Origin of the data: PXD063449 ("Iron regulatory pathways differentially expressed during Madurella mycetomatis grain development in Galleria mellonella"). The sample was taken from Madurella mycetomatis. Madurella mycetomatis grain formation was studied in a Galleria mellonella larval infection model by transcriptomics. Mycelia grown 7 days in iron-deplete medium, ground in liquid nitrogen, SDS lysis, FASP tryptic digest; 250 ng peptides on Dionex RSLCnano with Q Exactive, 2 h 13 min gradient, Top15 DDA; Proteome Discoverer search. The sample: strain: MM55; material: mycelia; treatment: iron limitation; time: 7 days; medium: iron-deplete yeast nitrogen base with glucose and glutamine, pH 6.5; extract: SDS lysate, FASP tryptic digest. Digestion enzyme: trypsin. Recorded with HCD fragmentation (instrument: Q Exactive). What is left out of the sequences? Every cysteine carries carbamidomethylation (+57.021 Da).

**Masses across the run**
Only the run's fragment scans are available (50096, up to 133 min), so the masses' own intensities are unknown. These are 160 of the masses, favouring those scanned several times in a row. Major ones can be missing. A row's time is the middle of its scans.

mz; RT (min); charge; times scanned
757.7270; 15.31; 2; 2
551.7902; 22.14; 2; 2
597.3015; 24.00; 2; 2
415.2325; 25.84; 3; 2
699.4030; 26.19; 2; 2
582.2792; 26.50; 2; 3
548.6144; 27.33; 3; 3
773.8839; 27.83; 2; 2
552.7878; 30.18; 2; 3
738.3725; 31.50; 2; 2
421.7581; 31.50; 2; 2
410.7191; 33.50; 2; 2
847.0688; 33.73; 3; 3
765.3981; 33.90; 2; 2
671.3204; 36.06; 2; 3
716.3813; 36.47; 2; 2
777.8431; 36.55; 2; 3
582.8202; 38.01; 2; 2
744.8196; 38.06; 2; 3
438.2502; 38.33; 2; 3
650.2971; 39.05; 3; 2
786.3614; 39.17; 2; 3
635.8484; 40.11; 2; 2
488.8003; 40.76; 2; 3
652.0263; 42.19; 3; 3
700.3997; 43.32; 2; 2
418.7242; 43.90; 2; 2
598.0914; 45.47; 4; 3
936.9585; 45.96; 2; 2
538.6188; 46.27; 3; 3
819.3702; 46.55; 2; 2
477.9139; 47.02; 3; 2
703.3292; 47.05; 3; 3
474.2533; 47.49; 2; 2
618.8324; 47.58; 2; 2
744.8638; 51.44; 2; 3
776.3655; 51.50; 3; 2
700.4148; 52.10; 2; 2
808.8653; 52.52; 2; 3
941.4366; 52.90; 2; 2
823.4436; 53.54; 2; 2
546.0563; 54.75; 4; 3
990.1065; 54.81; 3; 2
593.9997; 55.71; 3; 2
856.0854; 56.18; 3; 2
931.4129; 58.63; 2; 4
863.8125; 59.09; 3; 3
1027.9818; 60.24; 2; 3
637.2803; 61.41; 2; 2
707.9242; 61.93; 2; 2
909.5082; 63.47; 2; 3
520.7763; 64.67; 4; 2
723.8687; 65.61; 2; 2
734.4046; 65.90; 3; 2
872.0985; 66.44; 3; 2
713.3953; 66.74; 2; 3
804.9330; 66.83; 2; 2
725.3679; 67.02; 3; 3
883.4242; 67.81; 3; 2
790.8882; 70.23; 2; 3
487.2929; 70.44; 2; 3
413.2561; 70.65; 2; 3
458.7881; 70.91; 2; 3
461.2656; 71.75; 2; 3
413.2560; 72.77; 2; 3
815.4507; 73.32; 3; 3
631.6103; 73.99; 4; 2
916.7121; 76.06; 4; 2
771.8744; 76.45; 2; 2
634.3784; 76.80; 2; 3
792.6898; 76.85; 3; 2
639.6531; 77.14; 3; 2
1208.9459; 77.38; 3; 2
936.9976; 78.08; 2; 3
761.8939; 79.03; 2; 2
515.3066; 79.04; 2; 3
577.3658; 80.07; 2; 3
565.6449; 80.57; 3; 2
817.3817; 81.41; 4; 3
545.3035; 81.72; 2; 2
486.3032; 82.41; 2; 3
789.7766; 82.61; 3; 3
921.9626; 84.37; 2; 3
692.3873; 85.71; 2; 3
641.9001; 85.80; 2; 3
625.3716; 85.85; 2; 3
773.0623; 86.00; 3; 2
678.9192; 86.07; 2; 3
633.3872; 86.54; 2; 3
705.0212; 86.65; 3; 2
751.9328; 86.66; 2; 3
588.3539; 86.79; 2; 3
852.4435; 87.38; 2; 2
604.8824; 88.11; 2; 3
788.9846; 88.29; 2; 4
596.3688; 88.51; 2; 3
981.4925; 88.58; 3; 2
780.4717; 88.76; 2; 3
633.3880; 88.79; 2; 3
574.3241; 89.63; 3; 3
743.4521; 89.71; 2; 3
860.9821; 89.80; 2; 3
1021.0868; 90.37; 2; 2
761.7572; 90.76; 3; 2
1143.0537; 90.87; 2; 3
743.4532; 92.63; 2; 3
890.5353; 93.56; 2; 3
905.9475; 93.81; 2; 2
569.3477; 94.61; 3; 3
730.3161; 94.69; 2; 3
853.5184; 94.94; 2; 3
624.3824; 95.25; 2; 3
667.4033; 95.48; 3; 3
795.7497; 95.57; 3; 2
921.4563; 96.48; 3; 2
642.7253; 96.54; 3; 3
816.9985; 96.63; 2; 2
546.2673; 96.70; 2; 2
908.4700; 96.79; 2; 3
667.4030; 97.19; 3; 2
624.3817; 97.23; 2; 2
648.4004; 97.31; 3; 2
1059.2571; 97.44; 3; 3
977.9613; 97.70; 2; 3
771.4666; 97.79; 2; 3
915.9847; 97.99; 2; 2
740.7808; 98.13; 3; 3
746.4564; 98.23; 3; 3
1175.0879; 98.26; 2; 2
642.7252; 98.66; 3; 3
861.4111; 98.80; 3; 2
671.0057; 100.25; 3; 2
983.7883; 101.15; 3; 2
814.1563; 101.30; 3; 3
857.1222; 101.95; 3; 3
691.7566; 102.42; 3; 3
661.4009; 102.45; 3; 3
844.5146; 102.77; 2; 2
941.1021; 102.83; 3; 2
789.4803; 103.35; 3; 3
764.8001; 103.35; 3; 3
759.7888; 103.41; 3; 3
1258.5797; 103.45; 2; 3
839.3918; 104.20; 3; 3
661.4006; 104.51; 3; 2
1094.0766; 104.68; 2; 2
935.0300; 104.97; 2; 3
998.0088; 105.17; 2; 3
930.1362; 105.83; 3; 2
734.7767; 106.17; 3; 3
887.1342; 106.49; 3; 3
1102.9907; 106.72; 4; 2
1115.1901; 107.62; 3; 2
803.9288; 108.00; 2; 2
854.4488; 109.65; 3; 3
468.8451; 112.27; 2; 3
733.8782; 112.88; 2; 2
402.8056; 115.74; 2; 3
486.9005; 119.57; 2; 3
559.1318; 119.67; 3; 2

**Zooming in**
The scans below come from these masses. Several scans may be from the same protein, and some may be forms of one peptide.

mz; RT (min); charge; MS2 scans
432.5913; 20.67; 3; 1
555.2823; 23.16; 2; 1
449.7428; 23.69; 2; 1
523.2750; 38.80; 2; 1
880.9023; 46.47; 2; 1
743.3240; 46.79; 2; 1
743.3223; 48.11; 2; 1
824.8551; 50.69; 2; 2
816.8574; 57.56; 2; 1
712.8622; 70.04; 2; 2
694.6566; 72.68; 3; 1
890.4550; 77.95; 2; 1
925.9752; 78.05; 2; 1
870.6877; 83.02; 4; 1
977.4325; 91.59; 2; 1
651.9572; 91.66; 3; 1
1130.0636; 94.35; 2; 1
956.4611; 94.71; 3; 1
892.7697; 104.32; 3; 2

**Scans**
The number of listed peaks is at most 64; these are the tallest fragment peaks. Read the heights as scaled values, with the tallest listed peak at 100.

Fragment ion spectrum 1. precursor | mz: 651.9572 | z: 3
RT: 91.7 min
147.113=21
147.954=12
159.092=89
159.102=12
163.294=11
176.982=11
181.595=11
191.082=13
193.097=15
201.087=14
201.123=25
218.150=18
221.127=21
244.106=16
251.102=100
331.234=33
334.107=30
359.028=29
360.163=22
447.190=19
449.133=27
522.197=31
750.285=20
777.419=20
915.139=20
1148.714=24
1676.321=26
Peptide candidates: {"DYWGYTFEDSMDLIAK": 0.90}
Peaks accounted for: 147.113 (y1); 159.092 (immonium W); 201.123 (y2-NH3); 218.150 (y2); 251.102 (a2); 331.234 (y3); 334.107 (DSM internal); 447.190 (SMDL internal); 449.133 (DSMD internal); 522.197 (b4); 777.419 (y7)

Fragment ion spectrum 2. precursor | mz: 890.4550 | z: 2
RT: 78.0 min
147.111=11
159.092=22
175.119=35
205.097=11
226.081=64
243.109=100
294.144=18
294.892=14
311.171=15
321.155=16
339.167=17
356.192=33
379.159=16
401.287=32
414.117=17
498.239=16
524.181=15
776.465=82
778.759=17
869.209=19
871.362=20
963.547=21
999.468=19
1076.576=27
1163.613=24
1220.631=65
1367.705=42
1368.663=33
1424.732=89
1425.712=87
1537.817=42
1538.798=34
Peptide candidates: {"NQLGFGSNADFVELLR": 0.99}
Peaks accounted for: 175.119 (y1); 205.097 (GF internal); 226.081 (b2-NH3); 243.109 (b2); 339.167 (b3-NH3); 356.192 (b3); 401.287 (y3); 776.465 (y6); 1076.576 (y9); 1163.613 (y10); 1220.631 (y11); 1367.705 (y12); 1424.732 (y13); 1537.817 (y14)

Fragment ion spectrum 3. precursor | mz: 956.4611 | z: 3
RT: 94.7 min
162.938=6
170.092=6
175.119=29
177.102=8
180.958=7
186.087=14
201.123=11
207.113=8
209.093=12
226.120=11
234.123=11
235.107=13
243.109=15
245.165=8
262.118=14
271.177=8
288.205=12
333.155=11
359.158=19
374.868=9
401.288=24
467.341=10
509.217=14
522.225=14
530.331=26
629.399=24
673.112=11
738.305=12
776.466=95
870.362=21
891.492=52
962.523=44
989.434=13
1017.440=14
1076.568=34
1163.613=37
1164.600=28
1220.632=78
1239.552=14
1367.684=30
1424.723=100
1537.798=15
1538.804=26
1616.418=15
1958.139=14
Relative to scan 2, this peptide measures about 1087.47 Da heavier. Recurring here: that scan's y3, y6, y9, y10, y11, y12, y13 and y14.
Peptide candidates: {"DKDYSFNFANQLGFGSNADFVELLR": 0.99}
Peaks accounted for: 175.119 (y1); 186.087 (AN internal); 207.113 (SF-CO internal); 226.120 (b2-H2O); 234.123 (FN-CO internal); 235.107 (SF internal); 243.109 (NQ internal); 262.118 (FN internal); 271.177 (y2-NH3); 288.205 (y2); 333.155 (NFA internal); 359.158 (b3); 401.288 (y3); 509.217 (b8²⁺); 522.225 (b4); 530.331 (y4); 629.399 (y5); 738.305 (b6-H2O); 776.466 (y6); 870.362 (b7); 891.492 (y7); 962.523 (y8); 989.434 (a8); 1017.440 (b8); 1076.568 (y9); 1163.613 (y10); 1220.632 (y11); 1367.684 (y12); 1424.723 (y13); 1537.798 (y14); 1538.804 (y14 isotope)

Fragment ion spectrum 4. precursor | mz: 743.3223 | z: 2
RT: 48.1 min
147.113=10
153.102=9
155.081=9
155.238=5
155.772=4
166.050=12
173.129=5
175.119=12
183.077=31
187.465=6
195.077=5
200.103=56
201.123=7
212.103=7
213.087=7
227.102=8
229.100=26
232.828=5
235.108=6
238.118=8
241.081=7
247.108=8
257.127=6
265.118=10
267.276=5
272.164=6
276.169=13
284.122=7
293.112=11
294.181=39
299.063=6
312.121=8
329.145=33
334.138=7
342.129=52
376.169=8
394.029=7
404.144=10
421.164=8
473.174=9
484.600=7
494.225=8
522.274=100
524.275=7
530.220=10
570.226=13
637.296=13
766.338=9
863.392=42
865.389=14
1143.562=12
Peptide candidates: {"AQEYMPEDPMFK": 0.99}
Peaks accounted for: 147.113 (y1); 183.077 (b2-NH3); 200.103 (b2); 213.087 (DP internal); 227.102 (PE internal); 229.100 (MP internal); 265.118 (EY-CO internal); 276.169 (y2-H2O); 293.112 (EY internal); 294.181 (y2); 312.121 (b3-NH3); 329.145 (b3); 342.129 (PED internal); 376.169 (PMF internal); 522.274 (y4); 570.226 (PEDPM internal); 637.296 (y5); 766.338 (y6); 863.392 (y7)

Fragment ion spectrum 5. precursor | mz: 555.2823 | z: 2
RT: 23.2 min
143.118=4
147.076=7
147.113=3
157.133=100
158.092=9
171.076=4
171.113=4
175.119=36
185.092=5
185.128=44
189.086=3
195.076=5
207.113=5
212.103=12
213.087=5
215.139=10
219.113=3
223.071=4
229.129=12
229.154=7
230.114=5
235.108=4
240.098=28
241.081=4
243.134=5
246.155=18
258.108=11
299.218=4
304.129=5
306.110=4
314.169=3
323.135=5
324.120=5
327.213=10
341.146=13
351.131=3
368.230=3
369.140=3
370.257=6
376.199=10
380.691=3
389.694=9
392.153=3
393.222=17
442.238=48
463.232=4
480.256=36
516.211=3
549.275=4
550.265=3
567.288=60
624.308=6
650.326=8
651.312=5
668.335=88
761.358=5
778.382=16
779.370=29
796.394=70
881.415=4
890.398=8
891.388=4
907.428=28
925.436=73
Peptide candidates: {"ALEQTSSFAR": 0.99}
Peaks accounted for: 157.133 (a2); 158.092 (y1-NH3); 171.076 (TS-H2O internal); 175.119 (y1); 185.128 (b2); 189.086 (TS internal); 207.113 (SF-CO internal); 212.103 (QT-H2O internal); 215.139 (LE-CO internal); 219.113 (FA internal); 229.129 (y2-NH3); 230.114 (QT internal); 235.108 (SF internal); 240.098 (EQ-H2O internal); 243.134 (LE internal); 246.155 (y2); 258.108 (EQ internal); 314.169 (b3); 376.199 (y3-NH3); 389.694 (y7-H2O²⁺); 393.222 (y3); 463.232 (y4-NH3); 480.256 (y4); 549.275 (y5-H2O); 550.265 (y5-NH3); 567.288 (y5); 650.326 (y6-H2O); 651.312 (y6-NH3); 668.335 (y6); 778.382 (y7-H2O); 779.370 (y7-NH3); 796.394 (y7); 907.428 (y8-H2O); 925.436 (y8)

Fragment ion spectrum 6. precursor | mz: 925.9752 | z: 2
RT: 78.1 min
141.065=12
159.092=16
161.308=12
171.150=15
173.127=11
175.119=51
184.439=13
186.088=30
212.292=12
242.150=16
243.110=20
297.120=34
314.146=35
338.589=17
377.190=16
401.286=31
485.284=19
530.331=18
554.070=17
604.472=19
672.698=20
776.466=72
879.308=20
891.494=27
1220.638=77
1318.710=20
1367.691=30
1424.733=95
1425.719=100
Against scan 2, this peptide measures about 71.04 Da heavier. Recurring here: that scan's y1, y3, y6, y11 and y12. Moved by the same mass: scan 2's b2 to 314.146 (b3 here).
Peptide candidates: {"ANQLGFGSNADFVELLR": 0.99}
Peaks accounted for: 175.119 (y1); 186.088 (b2); 242.150 (QL internal); 243.110 (NQ internal); 297.120 (b3-NH3); 314.146 (b3); 401.286 (y3); 530.331 (y4); 776.466 (y6); 891.494 (y7); 1220.638 (y11); 1367.691 (y12)

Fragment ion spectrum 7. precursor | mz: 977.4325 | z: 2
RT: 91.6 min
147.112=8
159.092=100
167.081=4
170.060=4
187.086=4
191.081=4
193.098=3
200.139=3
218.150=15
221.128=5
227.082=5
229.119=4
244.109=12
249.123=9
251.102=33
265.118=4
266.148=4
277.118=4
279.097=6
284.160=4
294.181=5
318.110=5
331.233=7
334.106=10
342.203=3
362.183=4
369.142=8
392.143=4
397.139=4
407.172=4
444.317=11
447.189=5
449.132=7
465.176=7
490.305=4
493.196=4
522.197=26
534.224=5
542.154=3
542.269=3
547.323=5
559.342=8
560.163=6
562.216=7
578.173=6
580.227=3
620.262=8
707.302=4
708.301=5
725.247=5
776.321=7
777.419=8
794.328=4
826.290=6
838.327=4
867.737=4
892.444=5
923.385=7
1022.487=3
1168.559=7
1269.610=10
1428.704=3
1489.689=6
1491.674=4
Same neutral mass as scan 1, at another charge and at about the same time. The peaks in common include that scan's b4, y1, y2, y3 and y7.
Peptide candidates: {"DYWGYTFEDSMDLIAK": 0.99}
Peaks accounted for: 147.112 (y1); 159.092 (immonium W); 200.139 (y2-H2O); 218.150 (y2); 221.128 (TF-CO internal); 229.119 (DL internal); 244.109 (WG internal); 249.123 (TF internal); 251.102 (a2); 265.118 (YT internal); 277.118 (FE internal); 279.097 (b2); 331.233 (y3); 334.106 (DSM internal); 342.203 (DLI internal); 392.143 (FED internal); 407.172 (YWG internal); 444.317 (y4); 447.189 (SMDL internal); 449.132 (DSMD internal); 465.176 (b3); 522.197 (b4); 559.342 (y5); 777.419 (y7); 892.444 (y8); 1168.559 (y10); 1269.610 (y11); 1489.689 (y13)

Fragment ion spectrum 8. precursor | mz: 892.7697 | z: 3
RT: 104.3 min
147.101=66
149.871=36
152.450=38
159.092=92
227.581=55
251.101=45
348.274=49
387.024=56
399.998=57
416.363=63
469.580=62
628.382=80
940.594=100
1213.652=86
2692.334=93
Peptide candidates: {"DYWGYTFEDSMDLIAKLPTIAAR": 0.60}
Peaks accounted for: 159.092 (immonium W); 251.101 (a2); 628.382 (y6); 940.594 (y9)

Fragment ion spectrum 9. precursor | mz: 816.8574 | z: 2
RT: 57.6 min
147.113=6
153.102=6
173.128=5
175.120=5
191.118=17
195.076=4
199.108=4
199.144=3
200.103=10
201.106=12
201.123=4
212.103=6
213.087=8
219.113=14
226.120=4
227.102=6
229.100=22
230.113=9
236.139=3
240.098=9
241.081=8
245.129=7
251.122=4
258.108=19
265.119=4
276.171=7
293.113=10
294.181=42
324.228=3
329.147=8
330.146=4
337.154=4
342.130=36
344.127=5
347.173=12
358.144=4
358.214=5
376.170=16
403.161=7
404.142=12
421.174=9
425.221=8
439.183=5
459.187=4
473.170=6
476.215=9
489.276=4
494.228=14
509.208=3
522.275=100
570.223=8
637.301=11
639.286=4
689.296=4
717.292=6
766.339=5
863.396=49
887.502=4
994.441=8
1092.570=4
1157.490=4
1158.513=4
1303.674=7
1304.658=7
Against scan 4, the neutral mass is about 147.07 Da heavier. Shared peaks include scan 4's y1, y2, y4, y5, y6 and y7. Shifted by that mass: that scan's b2 to 347.173 (b3 here), b3 to 476.215 (b4 here).
Peptide candidates: {"FAQEYMPEDPMFK": 0.99}
Peaks accounted for: 147.113 (y1); 191.118 (a2); 199.108 (PE-CO internal); 200.103 (AQ internal); 201.106 (b2-H2O); 213.087 (DP internal); 219.113 (b2); 227.102 (PE internal); 229.100 (MP internal); 230.113 (QE-CO internal); 240.098 (QE-H2O internal); 258.108 (QE internal); 265.119 (EY-CO internal); 276.171 (y2-H2O); 293.113 (EY internal); 294.181 (y2); 329.147 (AQE internal); 330.146 (b3-NH3); 342.130 (PED internal); 344.127 (DPM internal); 347.173 (b3); 358.144 (MPE internal); 376.170 (PMF internal); 403.161 (QEY-H2O internal); 421.174 (QEY internal); 425.221 (y3); 439.183 (PEDP internal); 459.187 (b4-NH3); 473.170 (MPED internal); 476.215 (b4); 522.275 (y4); 570.223 (PEDPM internal); 637.301 (y5); 639.286 (b5); 717.292 (PEDPMF internal); 766.339 (y6); 863.396 (y7); 994.441 (y8); 1157.490 (y9)

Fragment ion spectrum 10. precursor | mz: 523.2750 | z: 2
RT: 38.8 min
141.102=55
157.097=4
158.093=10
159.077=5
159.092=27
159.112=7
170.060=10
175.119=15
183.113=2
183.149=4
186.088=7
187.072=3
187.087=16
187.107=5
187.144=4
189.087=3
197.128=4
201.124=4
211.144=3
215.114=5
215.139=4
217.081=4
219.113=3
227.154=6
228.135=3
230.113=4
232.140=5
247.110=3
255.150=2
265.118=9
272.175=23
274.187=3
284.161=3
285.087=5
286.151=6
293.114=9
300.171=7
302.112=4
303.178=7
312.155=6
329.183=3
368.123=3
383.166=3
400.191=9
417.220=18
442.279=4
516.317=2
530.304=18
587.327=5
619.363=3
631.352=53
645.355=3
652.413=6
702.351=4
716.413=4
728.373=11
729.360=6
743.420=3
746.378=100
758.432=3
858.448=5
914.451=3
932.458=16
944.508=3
Peptide candidates: {"LWDTLNAGR": 0.99}
Peaks accounted for: 158.093 (y1-NH3); 159.092 (immonium W); 175.119 (y1); 186.088 (NA internal); 187.144 (TL-CO internal); 189.087 (DT-CO internal); 197.128 (TL-H2O internal); 215.114 (y2-NH3); 215.139 (TL internal); 217.081 (DT internal); 228.135 (LN internal); 232.140 (y2); 272.175 (a2); 286.151 (y3-NH3); 300.171 (b2); 302.112 (WD internal); 303.178 (y3); 329.183 (TLN internal); 400.191 (y4-NH3); 417.220 (y4); 530.304 (y5); 631.352 (y6); 728.373 (y7-H2O); 746.378 (y7); 914.451 (y8-H2O); 932.458 (y8)

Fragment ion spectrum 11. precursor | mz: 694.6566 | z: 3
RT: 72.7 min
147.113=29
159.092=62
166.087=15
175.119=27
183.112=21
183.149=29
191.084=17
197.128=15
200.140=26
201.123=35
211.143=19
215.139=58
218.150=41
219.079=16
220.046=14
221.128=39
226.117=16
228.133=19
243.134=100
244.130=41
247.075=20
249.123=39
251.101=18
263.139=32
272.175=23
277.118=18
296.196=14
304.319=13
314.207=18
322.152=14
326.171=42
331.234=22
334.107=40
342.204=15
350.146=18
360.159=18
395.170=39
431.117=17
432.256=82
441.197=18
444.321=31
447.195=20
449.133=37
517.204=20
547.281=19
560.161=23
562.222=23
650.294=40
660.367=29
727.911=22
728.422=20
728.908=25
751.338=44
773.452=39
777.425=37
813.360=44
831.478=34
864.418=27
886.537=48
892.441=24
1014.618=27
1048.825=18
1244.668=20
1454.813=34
Against scan 7, this peptide measures about 128.10 Da heavier. Shared peaks include that scan's y1, y2, y3, y4, y7 and y8. Shifted by that mass: that scan's b4 to 650.294 (b5 here).
Peptide candidates: {"KDYWGYTFEDSMDLIAK": 0.99}
Peaks accounted for: 147.113 (y1); 159.092 (immonium W); 200.140 (y2-H2O); 201.123 (y2-NH3); 218.150 (y2); 226.117 (b2-H2O); 244.130 (b2); 314.207 (y3-NH3); 331.234 (y3); 334.107 (DSM internal); 342.204 (DLI internal); 360.159 (MDL internal); 444.321 (y4); 449.133 (DSMD internal); 650.294 (b5); 777.425 (y7); 813.360 (b6); 892.441 (y8)
Another precursor seems to contribute: LELVTAPLDDKLILDGVTR/3 at m/z 694.40, with 175.119 (y1); 243.134 (b2); 432.256 (y4); 547.281 (y5); 660.367 (y6); 773.452 (y7); 886.537 (y8)

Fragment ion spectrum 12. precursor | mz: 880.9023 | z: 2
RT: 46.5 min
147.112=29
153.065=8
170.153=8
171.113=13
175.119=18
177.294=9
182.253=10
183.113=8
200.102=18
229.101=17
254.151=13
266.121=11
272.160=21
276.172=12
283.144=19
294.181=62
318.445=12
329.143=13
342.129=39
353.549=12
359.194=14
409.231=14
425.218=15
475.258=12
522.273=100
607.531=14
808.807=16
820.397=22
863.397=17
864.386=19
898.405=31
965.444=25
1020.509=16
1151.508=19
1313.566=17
Compared with scan 9, this peptide measures about 128.09 Da heavier. The peaks in common include that scan's y1, y2, y3, y4 and y7. Moved by the same mass: scan 9's b3 to 475.258 (b4 here).
Peptide candidates: {"KFAQEYMPEDPMFK": 0.99}
Peaks accounted for: 147.112 (y1); 276.172 (b2); 294.181 (y2); 329.143 (AQE internal); 342.129 (PED internal); 425.218 (y3); 475.258 (b4); 522.273 (y4); 863.397 (y7); 898.405 (b7)

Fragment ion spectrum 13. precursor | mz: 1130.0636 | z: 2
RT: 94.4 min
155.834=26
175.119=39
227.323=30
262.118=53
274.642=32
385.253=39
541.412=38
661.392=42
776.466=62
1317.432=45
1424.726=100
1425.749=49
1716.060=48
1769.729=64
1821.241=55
Relative to scan 2, this peptide measures about 479.22 Da heavier. Shared peaks include scan 2's y1, y6 and y13.
Peptide candidates: {"FNFANQLGFGSNADFVELLR": 0.60}
Peaks accounted for: 175.119 (y1); 262.118 (b2); 776.466 (y6); 1424.726 (y13)

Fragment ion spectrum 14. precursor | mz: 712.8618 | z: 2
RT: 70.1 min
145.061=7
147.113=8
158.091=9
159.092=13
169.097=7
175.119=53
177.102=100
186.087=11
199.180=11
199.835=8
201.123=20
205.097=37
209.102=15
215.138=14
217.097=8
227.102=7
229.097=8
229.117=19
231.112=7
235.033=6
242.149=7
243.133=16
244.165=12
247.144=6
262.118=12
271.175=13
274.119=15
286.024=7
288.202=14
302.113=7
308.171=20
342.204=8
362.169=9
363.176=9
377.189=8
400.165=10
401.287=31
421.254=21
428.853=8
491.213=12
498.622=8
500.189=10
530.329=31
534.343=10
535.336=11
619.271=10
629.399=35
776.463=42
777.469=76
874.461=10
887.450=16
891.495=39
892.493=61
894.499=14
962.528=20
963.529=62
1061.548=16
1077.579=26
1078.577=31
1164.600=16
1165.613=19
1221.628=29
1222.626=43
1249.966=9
Against scan 2, this peptide measures about 355.19 Da lighter. Shared peaks include that scan's y1, y3 and y6.
Peptide candidates: {"GFGSNADFVELLR": 0.99}
Peaks accounted for: 158.091 (y1-NH3); 175.119 (y1); 177.102 (a2); 205.097 (b2); 262.118 (b3); 271.175 (y2-NH3); 288.202 (y2); 342.204 (VEL internal); 362.169 (DFV internal); 401.287 (y3); 491.213 (DFVE internal); 530.329 (y4); 629.399 (y5); 776.463 (y6); 874.461 (y7-NH3); 891.495 (y7); 962.528 (y8)

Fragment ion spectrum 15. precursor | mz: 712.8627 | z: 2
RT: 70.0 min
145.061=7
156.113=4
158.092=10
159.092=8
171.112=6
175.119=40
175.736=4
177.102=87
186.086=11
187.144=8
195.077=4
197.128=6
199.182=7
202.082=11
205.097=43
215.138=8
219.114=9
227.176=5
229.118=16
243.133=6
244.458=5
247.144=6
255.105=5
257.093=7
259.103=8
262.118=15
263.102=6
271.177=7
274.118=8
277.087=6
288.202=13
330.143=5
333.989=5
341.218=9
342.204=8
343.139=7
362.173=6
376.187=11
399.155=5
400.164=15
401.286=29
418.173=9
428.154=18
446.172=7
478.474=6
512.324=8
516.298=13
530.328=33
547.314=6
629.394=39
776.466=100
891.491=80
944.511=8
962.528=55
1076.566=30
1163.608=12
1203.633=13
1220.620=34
The same precursor as scan 14 and at about the same time. The peaks in common include that scan's y1, y2, y3, y4, y5, y6, y7 and y8.
Peptide candidates: {"GFGSNADFVELLR": 0.99}
Peaks accounted for: 145.061 (GS internal); 158.092 (y1-NH3); 175.119 (y1); 177.102 (a2); 186.086 (NA internal); 199.182 (LL-CO internal); 202.082 (SN internal); 205.097 (b2); 215.138 (EL-CO internal); 227.176 (LL internal); 229.118 (VE internal); 243.133 (EL internal); 247.144 (FV internal); 259.103 (GSN internal); 262.118 (b3); 263.102 (DF internal); 271.177 (y2-NH3); 288.202 (y2); 376.187 (FVE internal); 401.286 (y3); 446.172 (b5-NH3); 512.324 (y4-H2O); 530.328 (y4); 629.394 (y5); 776.466 (y6); 891.491 (y7); 944.511 (y8-H2O); 962.528 (y8); 1076.566 (y9); 1163.608 (y10); 1220.620 (y11)

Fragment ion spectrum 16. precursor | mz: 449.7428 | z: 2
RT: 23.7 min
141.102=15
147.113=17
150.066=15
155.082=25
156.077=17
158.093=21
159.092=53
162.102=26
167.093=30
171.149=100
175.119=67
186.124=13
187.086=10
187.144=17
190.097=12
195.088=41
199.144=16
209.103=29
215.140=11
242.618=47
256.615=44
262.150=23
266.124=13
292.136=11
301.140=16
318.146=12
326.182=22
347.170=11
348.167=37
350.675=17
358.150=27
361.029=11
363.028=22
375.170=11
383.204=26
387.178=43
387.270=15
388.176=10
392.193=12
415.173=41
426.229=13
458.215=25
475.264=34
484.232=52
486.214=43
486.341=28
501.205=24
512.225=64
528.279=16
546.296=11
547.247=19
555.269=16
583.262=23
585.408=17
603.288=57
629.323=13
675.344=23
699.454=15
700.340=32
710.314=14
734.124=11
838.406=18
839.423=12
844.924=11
Peptide candidates: {"VVPGYGHAV": 0.55}
Peaks accounted for: 171.149 (a2); 199.144 (b2); 326.182 (y3); 350.675 (y7²⁺); 383.204 (y4); 603.288 (y6); 700.340 (y7)

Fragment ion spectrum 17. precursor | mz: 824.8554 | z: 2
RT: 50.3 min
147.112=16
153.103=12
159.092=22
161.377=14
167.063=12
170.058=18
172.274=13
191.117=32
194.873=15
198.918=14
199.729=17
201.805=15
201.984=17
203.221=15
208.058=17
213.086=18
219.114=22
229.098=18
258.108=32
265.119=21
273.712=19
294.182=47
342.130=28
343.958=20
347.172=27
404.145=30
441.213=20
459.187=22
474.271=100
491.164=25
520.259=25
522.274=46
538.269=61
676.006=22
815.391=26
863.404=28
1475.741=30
Relative to scan 9, the neutral mass is about 16.00 Da heavier. The peaks in common include scan 9's b2, b3, y1, y2, y4 and y7.
Peptide candidates: {"FAQEYM(ox)PEDPMFK": 0.98}
Peaks accounted for: 147.112 (y1); 191.117 (a2); 219.114 (b2); 294.182 (y2); 342.130 (PED internal); 347.172 (b3); 459.187 (b4-NH3); 522.274 (y4); 863.404 (y7)

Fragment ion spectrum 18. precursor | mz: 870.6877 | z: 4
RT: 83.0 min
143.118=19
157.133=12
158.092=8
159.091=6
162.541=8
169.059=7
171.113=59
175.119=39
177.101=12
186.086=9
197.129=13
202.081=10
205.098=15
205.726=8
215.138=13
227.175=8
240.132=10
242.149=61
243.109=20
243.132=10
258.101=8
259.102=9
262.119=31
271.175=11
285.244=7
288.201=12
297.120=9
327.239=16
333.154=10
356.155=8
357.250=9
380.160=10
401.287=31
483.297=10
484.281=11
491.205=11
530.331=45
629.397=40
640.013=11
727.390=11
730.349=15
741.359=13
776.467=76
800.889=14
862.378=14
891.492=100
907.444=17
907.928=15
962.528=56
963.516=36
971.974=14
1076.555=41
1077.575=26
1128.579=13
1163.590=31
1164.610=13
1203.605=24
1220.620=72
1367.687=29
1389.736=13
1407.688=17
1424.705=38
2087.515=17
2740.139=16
Peptide candidates: {"VAAIEKDKDYSFNFANQLGFGSNADFVELLR selected as M+1": 0.85, "VAAIEKDKDYSFNFAN(deam)QLGFGSNADFVELLR": 0.10}
Fragments explained for the leading candidate: 143.118 (a2); 158.092 (y1-NH3); 171.113 (b2); 175.119 (y1); 177.101 (GF-CO internal); 186.086 (AN internal); 202.081 (SN internal); 205.098 (GF internal); 215.138 (IE-CO internal); 227.175 (LL internal); 242.149 (b3); 243.109 (NQ internal); 243.132 (IE internal); 259.102 (GSN internal); 262.119 (FN internal); 271.175 (y2-NH3); 288.201 (y2); 333.154 (NFA internal); 401.287 (y3); 484.281 (b5); 530.331 (y4); 629.397 (y5); 727.390 (b7); 741.359 (b13²⁺); 776.467 (y6); 891.492 (y7); 907.444 (b16²⁺); 962.528 (y8); 1076.555 (y9); 1163.590 (y10); 1203.605 (b11-NH3); 1220.620 (b11); 1367.687 (b12); 1407.688 (y13-NH3); 1424.705 (y13)

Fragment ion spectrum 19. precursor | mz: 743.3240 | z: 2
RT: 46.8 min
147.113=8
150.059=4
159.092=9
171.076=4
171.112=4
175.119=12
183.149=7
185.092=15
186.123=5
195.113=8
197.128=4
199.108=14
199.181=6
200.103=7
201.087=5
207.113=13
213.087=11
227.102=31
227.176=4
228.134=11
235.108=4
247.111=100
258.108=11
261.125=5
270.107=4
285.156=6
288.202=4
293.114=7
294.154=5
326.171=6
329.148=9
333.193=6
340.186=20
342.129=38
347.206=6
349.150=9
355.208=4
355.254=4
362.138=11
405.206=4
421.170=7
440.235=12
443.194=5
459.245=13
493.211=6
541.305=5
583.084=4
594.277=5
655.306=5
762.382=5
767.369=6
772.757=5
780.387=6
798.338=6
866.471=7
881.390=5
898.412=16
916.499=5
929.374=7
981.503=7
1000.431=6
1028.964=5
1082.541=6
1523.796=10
Relative to scan 12, this peptide measures about 275.16 Da lighter. Shared peaks include scan 12's b7. Moved by the same mass: scan 12's y3 to 150.059 (y1 here), y4 to 247.111 (y2 here).
Peptide candidates: {"KFAQEYMPEDPM": 0.99}
Peaks accounted for: 150.059 (y1); 247.111 (y2); 329.148 (AQE internal); 342.129 (PED internal); 347.206 (b3); 362.138 (y3); 421.170 (QEY internal); 767.369 (b6); 881.390 (b7-NH3); 898.412 (b7)

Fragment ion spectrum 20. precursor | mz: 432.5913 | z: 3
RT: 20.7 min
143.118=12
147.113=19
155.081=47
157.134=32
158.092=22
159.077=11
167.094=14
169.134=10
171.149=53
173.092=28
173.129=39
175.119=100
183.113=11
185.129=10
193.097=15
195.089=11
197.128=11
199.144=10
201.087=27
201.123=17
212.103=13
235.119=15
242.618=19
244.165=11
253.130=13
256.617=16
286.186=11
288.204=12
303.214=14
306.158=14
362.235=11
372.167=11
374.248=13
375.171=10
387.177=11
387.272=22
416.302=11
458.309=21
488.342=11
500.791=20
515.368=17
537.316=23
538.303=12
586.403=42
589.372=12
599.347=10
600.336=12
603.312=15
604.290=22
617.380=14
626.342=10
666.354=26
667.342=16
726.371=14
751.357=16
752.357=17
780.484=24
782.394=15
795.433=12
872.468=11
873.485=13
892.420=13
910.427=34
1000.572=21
Peptide candidates: {"VVPGYGHAVLRK": 0.99}
Peaks accounted for: 147.113 (y1); 171.149 (a2); 199.144 (b2); 286.186 (y2-NH3); 303.214 (y2); 362.235 (y6²⁺); 416.302 (y3); 500.791 (y9²⁺); 515.368 (y4); 586.403 (y5); 780.484 (y7); 1000.572 (y9)

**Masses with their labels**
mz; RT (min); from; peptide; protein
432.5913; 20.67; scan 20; VVPGYGHAVLRK; Citrate synthase (A0A175VXP6)
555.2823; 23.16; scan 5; ALEQTSSFAR; Citrate synthase (A0A175VXP6)
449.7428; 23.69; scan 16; VVPGYGHAV (uncertain); Citrate synthase (A0A175VXP6), if the peptide is right
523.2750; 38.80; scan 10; LWDTLNAGR; Citrate synthase (A0A175VXP6)
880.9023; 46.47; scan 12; KFAQEYMPEDPMFK; Citrate synthase (A0A175VXP6)
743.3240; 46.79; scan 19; KFAQEYMPEDPM; Citrate synthase (A0A175VXP6)
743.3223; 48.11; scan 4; AQEYMPEDPMFK; Citrate synthase (A0A175VXP6)
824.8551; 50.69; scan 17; FAQEYM(ox)PEDPMFK; Citrate synthase (A0A175VXP6)
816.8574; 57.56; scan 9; FAQEYMPEDPMFK; Citrate synthase (A0A175VXP6)
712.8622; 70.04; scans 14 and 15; GFGSNADFVELLR; Citrate synthase (A0A175VXP6)
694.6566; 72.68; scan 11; KDYWGYTFEDSMDLIAK; Citrate synthase (A0A175VXP6)
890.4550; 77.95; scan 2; NQLGFGSNADFVELLR; Citrate synthase (A0A175VXP6)
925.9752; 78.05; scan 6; ANQLGFGSNADFVELLR; Citrate synthase (A0A175VXP6)
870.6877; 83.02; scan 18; VAAIEKDKDYSFNFANQLGFGSNADFVELLR selected as M+1; Citrate synthase (A0A175VXP6)
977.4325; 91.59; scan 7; DYWGYTFEDSMDLIAK; Citrate synthase (A0A175VXP6)
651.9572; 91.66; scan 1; DYWGYTFEDSMDLIAK; Citrate synthase (A0A175VXP6)
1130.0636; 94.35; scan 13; FNFANQLGFGSNADFVELLR (uncertain); Citrate synthase (A0A175VXP6), if the peptide is right
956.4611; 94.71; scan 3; DKDYSFNFANQLGFGSNADFVELLR; Citrate synthase (A0A175VXP6)
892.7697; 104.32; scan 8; DYWGYTFEDSMDLIAKLPTIAAR (uncertain); Citrate synthase (A0A175VXP6), if the peptide is right

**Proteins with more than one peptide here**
- Scans 1, 2, 3, 4, 5, 6, 7, 9, 10, 11, 12, 14, 15, 17, 18, 19 and 20: 14 peptides of Citrate synthase (MMYC01_206913, A0A175VXP6). These scans cover residues 182-191, 200-216, 234-264, 340-360 and 370-383 of its 472 residues. Scans 8, 13 and 16 may belong here too.